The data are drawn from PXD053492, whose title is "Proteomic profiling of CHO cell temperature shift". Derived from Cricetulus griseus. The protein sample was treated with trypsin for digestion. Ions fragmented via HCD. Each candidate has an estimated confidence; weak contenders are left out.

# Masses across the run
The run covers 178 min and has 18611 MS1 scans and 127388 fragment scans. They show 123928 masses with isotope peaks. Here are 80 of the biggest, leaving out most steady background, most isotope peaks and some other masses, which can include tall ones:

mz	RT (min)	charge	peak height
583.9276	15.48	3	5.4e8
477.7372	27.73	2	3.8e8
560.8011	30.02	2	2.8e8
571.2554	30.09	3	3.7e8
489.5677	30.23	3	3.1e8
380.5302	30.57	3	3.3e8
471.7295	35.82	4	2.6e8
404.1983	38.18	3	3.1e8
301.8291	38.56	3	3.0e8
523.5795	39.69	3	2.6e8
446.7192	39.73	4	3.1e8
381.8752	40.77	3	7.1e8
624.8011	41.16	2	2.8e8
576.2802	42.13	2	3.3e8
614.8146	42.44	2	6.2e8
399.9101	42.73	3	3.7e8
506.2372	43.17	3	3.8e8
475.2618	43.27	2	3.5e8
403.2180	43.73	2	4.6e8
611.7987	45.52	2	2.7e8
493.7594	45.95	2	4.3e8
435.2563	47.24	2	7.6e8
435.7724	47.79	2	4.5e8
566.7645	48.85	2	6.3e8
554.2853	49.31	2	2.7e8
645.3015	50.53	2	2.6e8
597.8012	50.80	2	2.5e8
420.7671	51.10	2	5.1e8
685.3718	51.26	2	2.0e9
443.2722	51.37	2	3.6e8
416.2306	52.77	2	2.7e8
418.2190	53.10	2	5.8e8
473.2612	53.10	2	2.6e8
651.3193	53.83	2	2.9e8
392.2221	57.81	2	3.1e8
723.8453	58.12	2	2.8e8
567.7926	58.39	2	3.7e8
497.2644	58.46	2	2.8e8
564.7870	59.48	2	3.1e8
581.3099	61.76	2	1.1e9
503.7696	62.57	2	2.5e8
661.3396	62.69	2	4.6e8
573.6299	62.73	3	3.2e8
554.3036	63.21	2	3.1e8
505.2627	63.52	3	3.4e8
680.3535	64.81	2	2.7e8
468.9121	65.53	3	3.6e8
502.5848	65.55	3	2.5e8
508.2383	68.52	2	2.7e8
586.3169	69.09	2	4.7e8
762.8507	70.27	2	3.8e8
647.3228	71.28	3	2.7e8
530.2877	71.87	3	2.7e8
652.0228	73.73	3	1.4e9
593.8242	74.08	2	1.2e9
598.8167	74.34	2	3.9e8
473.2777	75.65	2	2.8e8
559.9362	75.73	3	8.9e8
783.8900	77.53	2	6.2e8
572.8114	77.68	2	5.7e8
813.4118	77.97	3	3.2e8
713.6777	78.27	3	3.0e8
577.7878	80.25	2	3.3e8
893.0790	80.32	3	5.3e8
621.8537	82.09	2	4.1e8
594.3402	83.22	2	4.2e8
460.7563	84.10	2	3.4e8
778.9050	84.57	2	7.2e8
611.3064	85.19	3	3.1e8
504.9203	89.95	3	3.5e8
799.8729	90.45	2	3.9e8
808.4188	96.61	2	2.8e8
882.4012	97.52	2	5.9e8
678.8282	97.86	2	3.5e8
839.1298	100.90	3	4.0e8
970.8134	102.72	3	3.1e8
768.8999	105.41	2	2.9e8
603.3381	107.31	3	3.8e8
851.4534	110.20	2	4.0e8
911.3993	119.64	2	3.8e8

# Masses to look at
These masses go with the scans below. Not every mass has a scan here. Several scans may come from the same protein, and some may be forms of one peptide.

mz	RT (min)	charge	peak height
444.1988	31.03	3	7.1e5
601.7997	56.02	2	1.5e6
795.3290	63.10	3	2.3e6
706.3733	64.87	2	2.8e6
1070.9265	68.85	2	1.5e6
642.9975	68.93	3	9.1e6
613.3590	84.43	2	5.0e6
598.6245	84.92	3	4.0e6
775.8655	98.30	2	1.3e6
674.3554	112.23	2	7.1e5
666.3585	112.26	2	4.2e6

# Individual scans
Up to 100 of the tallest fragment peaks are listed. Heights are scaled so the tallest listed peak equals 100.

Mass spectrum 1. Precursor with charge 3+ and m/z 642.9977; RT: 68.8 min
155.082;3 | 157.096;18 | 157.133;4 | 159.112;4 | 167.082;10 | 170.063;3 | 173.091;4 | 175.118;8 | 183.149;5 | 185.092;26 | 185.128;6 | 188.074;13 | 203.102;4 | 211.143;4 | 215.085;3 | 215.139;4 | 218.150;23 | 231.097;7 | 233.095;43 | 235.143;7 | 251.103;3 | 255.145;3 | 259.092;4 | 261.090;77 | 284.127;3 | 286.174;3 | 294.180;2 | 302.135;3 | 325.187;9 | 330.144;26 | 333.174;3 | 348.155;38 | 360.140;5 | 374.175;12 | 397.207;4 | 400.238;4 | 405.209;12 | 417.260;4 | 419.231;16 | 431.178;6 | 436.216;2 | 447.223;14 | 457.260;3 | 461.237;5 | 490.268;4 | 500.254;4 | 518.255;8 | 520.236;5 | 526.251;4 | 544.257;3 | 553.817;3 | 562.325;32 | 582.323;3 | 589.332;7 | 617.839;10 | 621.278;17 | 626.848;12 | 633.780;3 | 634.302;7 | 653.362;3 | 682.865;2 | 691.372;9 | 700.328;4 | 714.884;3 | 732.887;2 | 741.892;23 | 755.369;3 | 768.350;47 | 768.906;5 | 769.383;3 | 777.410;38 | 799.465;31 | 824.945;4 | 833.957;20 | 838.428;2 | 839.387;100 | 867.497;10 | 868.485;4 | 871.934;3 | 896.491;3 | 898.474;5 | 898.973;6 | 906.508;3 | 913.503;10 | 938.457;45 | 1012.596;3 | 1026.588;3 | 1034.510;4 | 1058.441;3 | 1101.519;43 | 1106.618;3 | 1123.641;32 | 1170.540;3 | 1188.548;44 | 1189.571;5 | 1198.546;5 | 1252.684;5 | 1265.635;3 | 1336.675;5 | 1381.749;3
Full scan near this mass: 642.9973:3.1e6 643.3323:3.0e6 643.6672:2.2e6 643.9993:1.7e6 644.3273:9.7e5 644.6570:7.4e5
First choice: MEIATEEPLNPIKQDAK
Confidence in the match: very high
Competing matches: none
From: inorganic diphosphatase (LOC100756805, A0A8C2M1F1)
Annotation: {"b2": 261.090, "a2": 233.095, "y14^2": 777.410, "y10": 1123.641, "y10^2": 562.325, "y7": 799.465, "y13^2": 741.892, "y2": 218.150, "y15^2": 833.957, "b3": 374.175, "y11^2": 626.848, "y11-18^2": 617.839, "y8": 913.503, "y12^2": 691.372, "internal-PLN": 325.187, "y5": 589.332, "internal-ATEE": 431.178, "y16^2 M+1": 898.973, "y11": 1252.684, "y14-17^2": 768.906, "y4": 461.237, "y16^2": 898.474, "internal-TEE": 360.140, "y15-18^2": 824.945, "y7^2": 400.238, "y10-17": 1106.618, "y12": 1381.749, "internal-IAT": 286.174, "y9": 1026.588, "y10-17^2": 553.817, "y3": 333.174, "internal-ATE": 302.135, "y8^2": 457.260, "internal-PIKQDA": 653.362, "y8-17": 896.491, "internal-PIKQD": 582.323, "y12-17^2": 682.865, "y13-18^2": 732.887}

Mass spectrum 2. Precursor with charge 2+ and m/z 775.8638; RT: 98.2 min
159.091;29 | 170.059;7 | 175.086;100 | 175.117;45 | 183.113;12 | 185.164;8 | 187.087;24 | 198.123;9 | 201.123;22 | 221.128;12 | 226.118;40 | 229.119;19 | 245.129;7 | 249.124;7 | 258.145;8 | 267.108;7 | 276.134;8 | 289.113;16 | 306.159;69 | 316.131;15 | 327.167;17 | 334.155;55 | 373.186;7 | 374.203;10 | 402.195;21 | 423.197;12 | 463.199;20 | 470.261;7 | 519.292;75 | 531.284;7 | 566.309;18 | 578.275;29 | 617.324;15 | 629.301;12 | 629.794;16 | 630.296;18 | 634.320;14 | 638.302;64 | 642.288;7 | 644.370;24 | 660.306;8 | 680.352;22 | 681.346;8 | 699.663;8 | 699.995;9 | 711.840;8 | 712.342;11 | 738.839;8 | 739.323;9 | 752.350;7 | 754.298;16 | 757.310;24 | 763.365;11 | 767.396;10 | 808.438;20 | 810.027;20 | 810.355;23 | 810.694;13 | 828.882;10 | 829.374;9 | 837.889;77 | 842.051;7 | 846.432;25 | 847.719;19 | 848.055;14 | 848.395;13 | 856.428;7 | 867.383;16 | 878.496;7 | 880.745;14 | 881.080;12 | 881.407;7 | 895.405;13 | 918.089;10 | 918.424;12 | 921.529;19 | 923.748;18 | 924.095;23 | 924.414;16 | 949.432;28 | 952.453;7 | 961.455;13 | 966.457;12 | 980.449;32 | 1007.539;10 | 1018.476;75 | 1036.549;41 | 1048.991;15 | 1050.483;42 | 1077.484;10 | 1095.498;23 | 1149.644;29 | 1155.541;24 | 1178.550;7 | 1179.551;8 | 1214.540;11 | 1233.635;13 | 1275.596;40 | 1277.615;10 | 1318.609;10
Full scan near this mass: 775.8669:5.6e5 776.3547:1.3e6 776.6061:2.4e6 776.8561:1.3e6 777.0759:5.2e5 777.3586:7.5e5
First choice: GAFPQTWEDPFQK
Confidence in the match: very high
Competing matches: none
From: inorganic diphosphatase (LOC100756805, A0A8C2M1F1)
Annotation: {"y4": 519.292, "y10^2": 638.302, "y8": 1050.483, "y10": 1275.596, "imm(W)": 159.091, "y7": 949.432, "y10-17^2 M+1": 630.296, "y10-17^2": 629.794, "y5": 634.320, "y10-18^2": 629.301, "y11^2 M+1": 712.342, "y6": 763.365, "b3": 276.134, "y2-17": 258.145, "y12-17^2": 738.839, "y9 M+1": 1179.551, "y11^2": 711.840, "b4": 373.186, "y9": 1178.550}

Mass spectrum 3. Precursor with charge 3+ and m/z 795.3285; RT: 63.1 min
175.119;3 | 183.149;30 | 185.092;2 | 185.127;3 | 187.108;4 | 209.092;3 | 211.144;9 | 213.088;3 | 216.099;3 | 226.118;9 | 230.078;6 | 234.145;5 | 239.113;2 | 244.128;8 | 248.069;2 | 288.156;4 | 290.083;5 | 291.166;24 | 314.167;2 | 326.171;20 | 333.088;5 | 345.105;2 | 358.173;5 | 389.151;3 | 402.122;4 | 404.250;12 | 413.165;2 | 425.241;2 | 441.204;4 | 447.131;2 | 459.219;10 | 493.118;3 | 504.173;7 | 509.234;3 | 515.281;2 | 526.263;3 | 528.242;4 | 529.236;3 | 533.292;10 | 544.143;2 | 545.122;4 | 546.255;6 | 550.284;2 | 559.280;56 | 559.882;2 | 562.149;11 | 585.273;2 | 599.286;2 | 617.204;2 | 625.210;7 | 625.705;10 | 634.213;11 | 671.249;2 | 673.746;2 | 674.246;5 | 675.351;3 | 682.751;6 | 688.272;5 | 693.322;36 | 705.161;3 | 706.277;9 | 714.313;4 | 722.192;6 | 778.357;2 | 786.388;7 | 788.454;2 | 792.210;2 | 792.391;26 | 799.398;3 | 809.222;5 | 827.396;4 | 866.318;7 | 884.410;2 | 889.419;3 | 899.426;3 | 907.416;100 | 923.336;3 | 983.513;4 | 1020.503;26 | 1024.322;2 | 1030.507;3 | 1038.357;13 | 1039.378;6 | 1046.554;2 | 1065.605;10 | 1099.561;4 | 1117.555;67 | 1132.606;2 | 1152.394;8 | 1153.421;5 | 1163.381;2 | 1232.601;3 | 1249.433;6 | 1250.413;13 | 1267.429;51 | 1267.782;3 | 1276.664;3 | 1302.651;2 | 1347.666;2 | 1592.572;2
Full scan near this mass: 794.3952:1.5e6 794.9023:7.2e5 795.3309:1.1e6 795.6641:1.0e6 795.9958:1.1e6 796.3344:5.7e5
First choice: DKNTSC[+57.0215]C[+57.0215]GDNDPIDVC[+57.0215]EIGSK
Confidence in the match: very high
Competing matches: none
From: inorganic diphosphatase (LOC100756805, A0A8C2M1F1)
Annotation: {"y8": 907.416, "y10": 1117.555, "y10^2": 559.280, "b11": 1267.429, "y6": 693.322, "internal-PI-28": 183.149, "y9": 1020.503, "y7": 792.391, "y3": 291.166, "internal-DPI": 326.171, "b11-17": 1250.413, "b9": 1038.357, "y4": 404.250, "b11^2": 634.213, "y5": 533.292, "b4": 459.219, "b11-17^2": 625.705, "b2-18": 226.118, "internal-PI": 211.144, "b6": 706.277, "b2": 244.128, "b10": 1152.394, "b7": 866.318, "internal-DVC[+57.0215]E": 504.173, "b11-18^2": 625.210, "b12^2": 682.751, "b11-18": 1249.433, "internal-DN": 230.078, "b5": 546.255, "b6-18": 688.272, "internal-C[+57.0215]GD": 333.088, "b3": 358.173, "y2": 234.145, "b4-18": 441.204, "y10-18": 1099.561, "internal-PIDVC[+57.0215]E": 714.313, "internal-GDND": 402.122, "b5-18": 528.242, "b8": 923.336, "y8-18": 889.419, "internal-C[+57.0215]C[+57.0215]GD": 493.118, "internal-NT": 216.099, "internal-VC[+57.0215]E": 389.151, "internal-DP": 213.088, "y5-18": 515.281, "b12-18^2": 673.746, "internal-PIDV": 425.241, "b14": 1592.572, "internal-C[+57.0215]GDN": 447.131, "internal-PIDVC[+57.0215]": 585.273, "internal-DP-28": 185.092, "internal-DND": 345.105, "y10-18^2": 550.284, "internal-SC[+57.0215]": 248.069}

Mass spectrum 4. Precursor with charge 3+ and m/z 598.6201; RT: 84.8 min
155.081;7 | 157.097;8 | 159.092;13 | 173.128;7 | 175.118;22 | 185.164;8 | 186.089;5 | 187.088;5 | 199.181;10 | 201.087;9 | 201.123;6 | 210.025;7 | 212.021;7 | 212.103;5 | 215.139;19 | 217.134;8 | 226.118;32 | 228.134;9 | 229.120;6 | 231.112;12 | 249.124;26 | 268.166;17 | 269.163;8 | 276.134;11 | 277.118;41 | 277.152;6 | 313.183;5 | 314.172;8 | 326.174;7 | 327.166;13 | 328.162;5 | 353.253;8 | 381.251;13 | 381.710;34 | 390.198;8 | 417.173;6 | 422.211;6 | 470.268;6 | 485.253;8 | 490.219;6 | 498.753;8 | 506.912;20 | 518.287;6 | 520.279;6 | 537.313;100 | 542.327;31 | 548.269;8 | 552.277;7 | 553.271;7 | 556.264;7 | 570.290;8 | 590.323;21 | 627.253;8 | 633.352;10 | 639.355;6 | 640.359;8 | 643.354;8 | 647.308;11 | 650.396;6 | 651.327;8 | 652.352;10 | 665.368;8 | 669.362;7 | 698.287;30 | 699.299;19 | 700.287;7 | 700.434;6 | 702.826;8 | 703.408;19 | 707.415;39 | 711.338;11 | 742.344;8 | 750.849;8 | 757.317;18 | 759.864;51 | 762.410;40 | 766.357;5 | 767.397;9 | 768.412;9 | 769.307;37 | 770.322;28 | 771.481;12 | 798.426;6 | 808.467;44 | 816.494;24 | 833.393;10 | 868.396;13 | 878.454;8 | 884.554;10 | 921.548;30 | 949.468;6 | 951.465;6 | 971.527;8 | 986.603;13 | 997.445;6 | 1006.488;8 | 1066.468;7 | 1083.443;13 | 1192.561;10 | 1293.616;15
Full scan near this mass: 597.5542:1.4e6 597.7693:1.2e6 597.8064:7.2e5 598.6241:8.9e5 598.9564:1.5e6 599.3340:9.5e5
Relative to scan 2, the neutral mass is about 243.13 Da heavier. The peaks in common include scan 2's b3. Moved by the same mass, divided by the ion's charge: that scan's y4 to 762.410 (y6 here), y6 to 1006.488 (y8 here), y7 to 1192.561 (y9 here), y8 to 1293.616 (y10 here), y10^2 to 759.864 (y12^2 here).
First choice: GAFPQTWEDPFQKDK
Confidence in the match: very high
Competing matches: none
From: inorganic diphosphatase (LOC100756805, A0A8C2M1F1)
Annotation: {"y12^2": 759.864, "y6": 762.410, "y6^2": 381.710, "y12^3": 506.912, "y10": 1293.616, "imm(W)": 159.092, "y11^2": 711.338, "b3": 276.134, "y10^2": 647.308, "y9": 1192.561, "y13^2": 833.393, "y5": 665.368, "y8": 1006.488, "y11-17^2": 702.826, "y12-18^2": 750.849, "y4": 518.287}

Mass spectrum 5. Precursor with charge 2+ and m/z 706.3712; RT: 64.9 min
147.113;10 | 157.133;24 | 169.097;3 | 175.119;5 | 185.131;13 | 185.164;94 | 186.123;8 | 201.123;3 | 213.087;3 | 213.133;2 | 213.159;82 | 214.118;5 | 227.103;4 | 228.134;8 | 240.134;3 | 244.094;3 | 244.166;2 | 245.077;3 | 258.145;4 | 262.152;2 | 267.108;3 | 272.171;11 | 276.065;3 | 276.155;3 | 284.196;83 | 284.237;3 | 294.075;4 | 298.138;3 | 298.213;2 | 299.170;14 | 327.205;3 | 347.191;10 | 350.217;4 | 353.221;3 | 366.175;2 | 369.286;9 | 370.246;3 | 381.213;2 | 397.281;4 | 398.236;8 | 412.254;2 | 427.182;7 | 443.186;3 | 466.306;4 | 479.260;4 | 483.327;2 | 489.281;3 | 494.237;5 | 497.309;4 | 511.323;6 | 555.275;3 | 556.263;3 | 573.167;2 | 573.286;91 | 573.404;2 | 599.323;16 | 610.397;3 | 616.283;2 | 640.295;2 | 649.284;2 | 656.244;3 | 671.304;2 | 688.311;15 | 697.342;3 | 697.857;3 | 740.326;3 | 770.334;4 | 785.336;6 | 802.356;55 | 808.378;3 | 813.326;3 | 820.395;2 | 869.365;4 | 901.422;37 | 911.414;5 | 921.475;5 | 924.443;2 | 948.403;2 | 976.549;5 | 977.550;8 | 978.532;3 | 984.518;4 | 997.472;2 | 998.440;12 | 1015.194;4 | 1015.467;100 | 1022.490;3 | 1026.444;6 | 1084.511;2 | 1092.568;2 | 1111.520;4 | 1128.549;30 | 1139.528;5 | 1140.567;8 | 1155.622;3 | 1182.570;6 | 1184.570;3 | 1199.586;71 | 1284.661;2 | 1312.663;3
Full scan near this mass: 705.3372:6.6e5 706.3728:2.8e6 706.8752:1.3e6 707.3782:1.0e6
First choice: VIAINVNDPEAEK
Confidence in the match: very high
Competing matches: none
From: inorganic diphosphatase (LOC100756805, A0A8C2M1F1)
Annotation: {"y9": 1015.467, "a2": 185.164, "y5": 573.286, "b3": 284.196, "b2": 213.159, "y11": 1199.586, "y7": 802.356, "y8": 901.422, "y10": 1128.549, "y6": 688.311, "internal-AIN": 299.170, "y9-17": 998.440, "y1": 147.113, "y3": 347.191, "a4": 369.286, "internal-AINV": 398.236, "internal-IN": 228.134, "internal-NV-28": 186.123, "internal-PEAE": 427.182, "y11-17": 1182.570, "y7-17": 785.336, "b5": 511.323, "internal-NV": 214.118, "b4": 397.281, "y2-18": 258.145, "internal-PE": 227.103, "y10-17": 1111.520, "internal-DP": 213.087, "y5-17": 556.263, "internal-NVND": 443.186, "y2": 276.155, "p-17^2": 697.857, "b6": 610.397, "internal-PEA": 298.138, "y12": 1312.663, "y5-18": 555.275, "internal-INV": 327.205, "internal-IAI": 298.213, "a5": 483.327, "internal-IAIN": 412.254}

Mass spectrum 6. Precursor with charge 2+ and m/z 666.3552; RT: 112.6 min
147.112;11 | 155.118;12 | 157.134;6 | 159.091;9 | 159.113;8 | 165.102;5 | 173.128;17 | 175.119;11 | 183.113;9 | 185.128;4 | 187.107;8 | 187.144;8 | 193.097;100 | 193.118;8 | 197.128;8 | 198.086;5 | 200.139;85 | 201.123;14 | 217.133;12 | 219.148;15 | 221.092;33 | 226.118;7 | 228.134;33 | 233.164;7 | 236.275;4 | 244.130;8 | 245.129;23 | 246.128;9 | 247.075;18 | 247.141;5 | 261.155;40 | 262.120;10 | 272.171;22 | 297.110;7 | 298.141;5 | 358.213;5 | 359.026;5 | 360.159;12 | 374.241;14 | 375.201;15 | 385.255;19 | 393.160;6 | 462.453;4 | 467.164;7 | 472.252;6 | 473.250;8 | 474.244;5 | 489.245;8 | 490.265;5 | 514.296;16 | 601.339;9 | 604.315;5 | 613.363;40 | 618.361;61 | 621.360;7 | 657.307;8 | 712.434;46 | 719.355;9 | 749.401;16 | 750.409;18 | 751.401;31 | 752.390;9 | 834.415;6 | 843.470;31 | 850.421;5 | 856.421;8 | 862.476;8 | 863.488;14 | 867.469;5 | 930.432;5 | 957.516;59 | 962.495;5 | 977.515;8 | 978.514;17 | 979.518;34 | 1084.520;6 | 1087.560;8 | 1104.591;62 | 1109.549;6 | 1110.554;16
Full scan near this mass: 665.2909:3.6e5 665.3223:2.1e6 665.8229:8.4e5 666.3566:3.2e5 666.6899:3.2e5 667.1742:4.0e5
First choice: NLFNMVVEIPR
Confidence in the match: very high
Competing matches: none
From: inorganic diphosphatase (LOC100756805, A0A8C2M1F1)
Annotation: {"a2": 200.139, "y9": 1104.591, "y8": 957.516, "y6": 712.434, "y5": 613.363, "b2": 228.134, "y7": 843.470, "y2": 272.171, "y3": 385.255, "y4": 514.296, "b3": 375.201, "y1": 175.119, "b6": 719.355, "b4": 489.245, "y9-17": 1087.560, "internal-FNM": 393.160, "b8-17": 930.432}
Likely co-fragmented peptide: GYMDLMPFINK, charge 2, m/z 664.82; its peaks: y1 147.112, b2 221.092, y2 261.155, y3 374.241, y5 618.361, y6 749.401, y8 977.515

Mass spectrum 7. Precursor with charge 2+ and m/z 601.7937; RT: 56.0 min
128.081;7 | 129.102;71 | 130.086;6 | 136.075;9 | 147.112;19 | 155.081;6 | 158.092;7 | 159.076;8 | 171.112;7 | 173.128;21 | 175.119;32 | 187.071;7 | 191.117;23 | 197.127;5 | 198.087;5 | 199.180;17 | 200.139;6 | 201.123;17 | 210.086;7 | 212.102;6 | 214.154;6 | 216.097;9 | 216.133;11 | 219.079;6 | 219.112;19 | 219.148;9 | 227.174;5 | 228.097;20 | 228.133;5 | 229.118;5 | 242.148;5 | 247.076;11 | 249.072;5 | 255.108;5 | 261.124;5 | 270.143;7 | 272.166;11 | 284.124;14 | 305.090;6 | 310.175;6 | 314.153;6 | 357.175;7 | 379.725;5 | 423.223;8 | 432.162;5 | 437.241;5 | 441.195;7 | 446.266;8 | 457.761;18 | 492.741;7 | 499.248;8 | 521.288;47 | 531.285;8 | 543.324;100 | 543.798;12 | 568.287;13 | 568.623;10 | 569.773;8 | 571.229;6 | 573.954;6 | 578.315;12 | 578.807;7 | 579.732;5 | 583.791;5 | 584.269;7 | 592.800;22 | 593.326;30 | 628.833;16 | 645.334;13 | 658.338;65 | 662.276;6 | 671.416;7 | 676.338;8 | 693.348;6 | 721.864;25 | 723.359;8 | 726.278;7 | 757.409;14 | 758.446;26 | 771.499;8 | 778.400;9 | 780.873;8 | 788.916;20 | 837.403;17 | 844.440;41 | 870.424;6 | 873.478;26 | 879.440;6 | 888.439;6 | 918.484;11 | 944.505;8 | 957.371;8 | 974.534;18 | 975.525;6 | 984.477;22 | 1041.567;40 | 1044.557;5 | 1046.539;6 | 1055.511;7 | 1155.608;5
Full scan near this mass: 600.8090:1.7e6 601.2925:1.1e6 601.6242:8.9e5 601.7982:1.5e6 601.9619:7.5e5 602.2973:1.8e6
First choice: FAFNGEFKDK
Confidence in the match: high
Competing matches: none
From: inorganic diphosphatase (LOC100756805, A0A8C2M1F1)
Annotation: {"y1-18": 129.102, "a2": 191.117, "y8": 984.477, "y1": 147.112, "b2": 219.112, "y7": 837.403, "y6": 723.359, "y8^2": 492.741, "y9": 1055.511, "y1-17": 130.086}

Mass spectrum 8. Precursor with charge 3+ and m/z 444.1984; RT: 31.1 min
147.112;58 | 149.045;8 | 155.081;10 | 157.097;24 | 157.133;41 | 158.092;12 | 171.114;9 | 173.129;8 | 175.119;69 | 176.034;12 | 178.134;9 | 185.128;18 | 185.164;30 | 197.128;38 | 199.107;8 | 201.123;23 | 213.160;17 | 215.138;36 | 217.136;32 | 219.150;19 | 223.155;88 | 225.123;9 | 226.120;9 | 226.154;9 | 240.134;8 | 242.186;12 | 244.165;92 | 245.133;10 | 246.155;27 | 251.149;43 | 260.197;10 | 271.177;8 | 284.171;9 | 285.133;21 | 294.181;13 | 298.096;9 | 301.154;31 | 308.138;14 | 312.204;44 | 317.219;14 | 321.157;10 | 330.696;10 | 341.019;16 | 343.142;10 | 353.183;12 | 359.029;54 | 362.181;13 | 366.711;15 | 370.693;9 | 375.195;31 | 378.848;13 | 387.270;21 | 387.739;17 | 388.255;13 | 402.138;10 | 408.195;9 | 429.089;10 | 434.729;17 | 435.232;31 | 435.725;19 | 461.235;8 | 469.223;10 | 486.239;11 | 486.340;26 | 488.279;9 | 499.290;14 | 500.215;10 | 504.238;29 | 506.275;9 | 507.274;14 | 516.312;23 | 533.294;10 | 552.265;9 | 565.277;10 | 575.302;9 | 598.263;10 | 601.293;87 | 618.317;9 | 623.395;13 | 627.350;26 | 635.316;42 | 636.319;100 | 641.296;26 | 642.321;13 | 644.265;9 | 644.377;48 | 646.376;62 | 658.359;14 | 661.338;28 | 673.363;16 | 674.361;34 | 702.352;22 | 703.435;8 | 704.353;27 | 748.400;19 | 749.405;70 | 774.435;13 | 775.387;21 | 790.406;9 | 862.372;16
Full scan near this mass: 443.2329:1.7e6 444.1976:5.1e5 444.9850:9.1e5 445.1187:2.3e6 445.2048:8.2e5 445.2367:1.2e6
First choice: SPFHC[+57.0215]TPEEAR
Confidence in the match: very high
Competing matches: none
From: inorganic diphosphatase (LOC100756805, A0A8C2M1F1)
Annotation: {"y5": 601.293, "y1": 175.119, "y3": 375.195, "y5^2": 301.154, "y4": 504.238, "y2": 246.155, "a2": 157.097, "y6": 702.352, "y7": 862.372, "y1-17": 158.092, "y4-18": 486.239, "b4": 469.223, "y8^2": 500.215}

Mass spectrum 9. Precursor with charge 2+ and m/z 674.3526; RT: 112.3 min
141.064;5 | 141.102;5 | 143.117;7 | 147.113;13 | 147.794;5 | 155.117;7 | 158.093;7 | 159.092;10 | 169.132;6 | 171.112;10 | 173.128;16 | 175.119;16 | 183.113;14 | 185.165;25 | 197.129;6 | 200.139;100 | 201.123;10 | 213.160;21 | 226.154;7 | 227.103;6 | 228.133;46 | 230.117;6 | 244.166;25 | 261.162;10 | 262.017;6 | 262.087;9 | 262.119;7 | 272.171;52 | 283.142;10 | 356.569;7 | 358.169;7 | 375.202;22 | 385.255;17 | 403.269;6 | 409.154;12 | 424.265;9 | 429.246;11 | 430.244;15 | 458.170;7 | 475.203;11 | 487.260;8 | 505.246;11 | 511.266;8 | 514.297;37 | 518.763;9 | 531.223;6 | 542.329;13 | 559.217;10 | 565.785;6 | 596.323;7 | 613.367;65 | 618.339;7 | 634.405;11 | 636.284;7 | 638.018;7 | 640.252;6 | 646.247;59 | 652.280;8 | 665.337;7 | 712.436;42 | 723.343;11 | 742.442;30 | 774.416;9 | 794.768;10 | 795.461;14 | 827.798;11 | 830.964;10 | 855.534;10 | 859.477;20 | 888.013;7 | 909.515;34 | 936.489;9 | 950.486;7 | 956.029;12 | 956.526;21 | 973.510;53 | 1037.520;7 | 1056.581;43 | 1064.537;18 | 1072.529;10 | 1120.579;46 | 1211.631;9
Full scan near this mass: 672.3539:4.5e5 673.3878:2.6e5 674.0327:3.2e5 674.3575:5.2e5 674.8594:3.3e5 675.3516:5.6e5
Relative to scan 6, the neutral mass is about 15.99 Da heavier. Recurring here: scan 6's b2, b3, y1, y2, y3, y4, y5 and y6. Shifted by that mass: that scan's y7 to 859.477, y8 to 973.510, y9 to 1120.579.
First choice: NLFNM[+15.9949]VVEIPR
Confidence in the match: very high
Competing matches: none
From: inorganic diphosphatase (LOC100756805, A0A8C2M1F1)
Annotation: {"a2": 200.139, "y5": 613.367, "y8": 973.510, "y2": 272.171, "y9": 1120.579, "b2": 228.133, "y9-64": 1056.581, "y6": 712.436, "y4": 514.297, "y8-64": 909.515, "b3": 375.202, "y7": 859.477, "y3": 385.255, "y1": 175.119, "y7^2": 430.244, "internal-FNM[+15.9949]": 409.154, "internal-NM[+15.9949]": 262.087, "y8^2": 487.260, "b5": 636.284, "internal-FN": 262.119, "y1-17": 158.093}

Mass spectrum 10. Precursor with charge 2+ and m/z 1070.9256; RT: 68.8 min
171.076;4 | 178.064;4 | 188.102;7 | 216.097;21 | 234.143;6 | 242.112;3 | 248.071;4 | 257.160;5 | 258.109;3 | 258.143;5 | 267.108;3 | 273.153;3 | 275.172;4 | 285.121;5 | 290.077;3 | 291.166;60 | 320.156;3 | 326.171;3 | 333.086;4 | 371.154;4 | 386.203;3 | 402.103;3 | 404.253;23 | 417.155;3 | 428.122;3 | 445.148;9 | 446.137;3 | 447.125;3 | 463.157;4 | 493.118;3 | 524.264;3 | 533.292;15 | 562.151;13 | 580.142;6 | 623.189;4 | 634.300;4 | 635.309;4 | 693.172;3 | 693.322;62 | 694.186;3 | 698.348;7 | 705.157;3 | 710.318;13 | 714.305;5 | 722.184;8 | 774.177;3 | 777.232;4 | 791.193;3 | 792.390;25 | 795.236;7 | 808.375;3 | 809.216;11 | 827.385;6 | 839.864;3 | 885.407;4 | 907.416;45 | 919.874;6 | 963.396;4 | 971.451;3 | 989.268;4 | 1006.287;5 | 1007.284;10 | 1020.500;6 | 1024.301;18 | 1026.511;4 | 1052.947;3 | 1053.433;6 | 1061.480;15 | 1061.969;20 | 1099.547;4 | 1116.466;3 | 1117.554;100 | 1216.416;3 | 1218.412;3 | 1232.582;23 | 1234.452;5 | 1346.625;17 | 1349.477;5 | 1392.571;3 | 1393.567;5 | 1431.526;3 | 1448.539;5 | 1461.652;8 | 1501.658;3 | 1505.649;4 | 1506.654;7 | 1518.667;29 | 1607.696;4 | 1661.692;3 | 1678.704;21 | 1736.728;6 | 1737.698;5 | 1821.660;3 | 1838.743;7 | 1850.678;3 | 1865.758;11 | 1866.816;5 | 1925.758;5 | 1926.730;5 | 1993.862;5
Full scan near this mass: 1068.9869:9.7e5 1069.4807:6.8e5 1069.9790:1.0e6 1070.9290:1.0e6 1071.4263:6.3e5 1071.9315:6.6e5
Compared with scan 3, this peptide measures about 243.13 Da lighter. Recurring here: that scan's y3, y4, y5, y6, y7, y8, y9 and y10. Moved by the same mass: that scan's b4 to 216.097 (b2 here), b6 to 463.157 (b4 here), b7 to 623.189 (b5 here), b9 to 795.236 (b7 here), b11 to 1024.301 (b9 here).
First choice: NTSC[+57.0215]C[+57.0215]GDNDPIDVC[+57.0215]EIGSK
Confidence in the match: very high
Competing matches: none
From: inorganic diphosphatase (LOC100756805, A0A8C2M1F1)
Annotation: {"y10": 1117.554, "y6": 693.322, "y3": 291.166, "y8": 907.416, "y14": 1518.667, "y7": 792.390, "y4": 404.253, "y11": 1232.582, "b2": 216.097, "y15": 1678.704, "b9": 1024.301, "y12": 1346.625, "y5": 533.292, "b9-17": 1007.284, "b4-18": 445.148, "y13": 1461.652, "a2": 188.102, "y16": 1838.743, "b7": 795.236, "y2": 234.143, "y9": 1020.500, "y16^2": 919.874, "y17": 1925.758, "b9-18": 1006.287, "b3-18": 285.121, "b13": 1448.539, "internal-IGS": 258.143, "b12": 1349.477, "b11": 1234.452, "internal-C[+57.0215]GD": 333.086, "b4": 463.157, "y10-18": 1099.547, "internal-SC[+57.0215]": 248.071, "b7-18": 777.232, "y17^2": 963.396, "b5": 623.189, "internal-DPI": 326.171, "y15^2": 839.864, "y14-17": 1501.658, "internal-C[+57.0215]C[+57.0215]GD": 493.118, "internal-C[+57.0215]GDN": 447.125, "y3-18": 273.153, "b13-17": 1431.526, "b11-18": 1216.416, "b4-17": 446.137, "y15-17": 1661.692, "b16": 1850.678}

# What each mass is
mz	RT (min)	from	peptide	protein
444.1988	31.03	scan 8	SPFHC[+57.0215]TPEEAR	inorganic diphosphatase (A0A8C2M1F1)
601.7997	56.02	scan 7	FAFNGEFKDK	inorganic diphosphatase (A0A8C2M1F1)
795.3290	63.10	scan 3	DKNTSC[+57.0215]C[+57.0215]GDNDPIDVC[+57.0215]EIGSK	inorganic diphosphatase (A0A8C2M1F1)
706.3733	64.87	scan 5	VIAINVNDPEAEK	inorganic diphosphatase (A0A8C2M1F1)
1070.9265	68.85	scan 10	NTSC[+57.0215]C[+57.0215]GDNDPIDVC[+57.0215]EIGSK	inorganic diphosphatase (A0A8C2M1F1)
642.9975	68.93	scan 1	MEIATEEPLNPIKQDAK	inorganic diphosphatase (A0A8C2M1F1)
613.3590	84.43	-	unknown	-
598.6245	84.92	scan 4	GAFPQTWEDPFQKDK	inorganic diphosphatase (A0A8C2M1F1)
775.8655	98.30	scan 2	GAFPQTWEDPFQK	inorganic diphosphatase (A0A8C2M1F1)
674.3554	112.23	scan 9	NLFNM[+15.9949]VVEIPR	inorganic diphosphatase (A0A8C2M1F1)
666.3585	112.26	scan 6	NLFNMVVEIPR	inorganic diphosphatase (A0A8C2M1F1)

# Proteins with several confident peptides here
- Scans 1, 2, 3, 4, 5, 6, 7, 8, 9 and 10: 9 peptides of inorganic diphosphatase (LOC100756805, A0A8C2M1F1). These scans cover residues 85-95, 101-117, 138-171, 199-211, 247-256 and 293-303 of its 329 residues.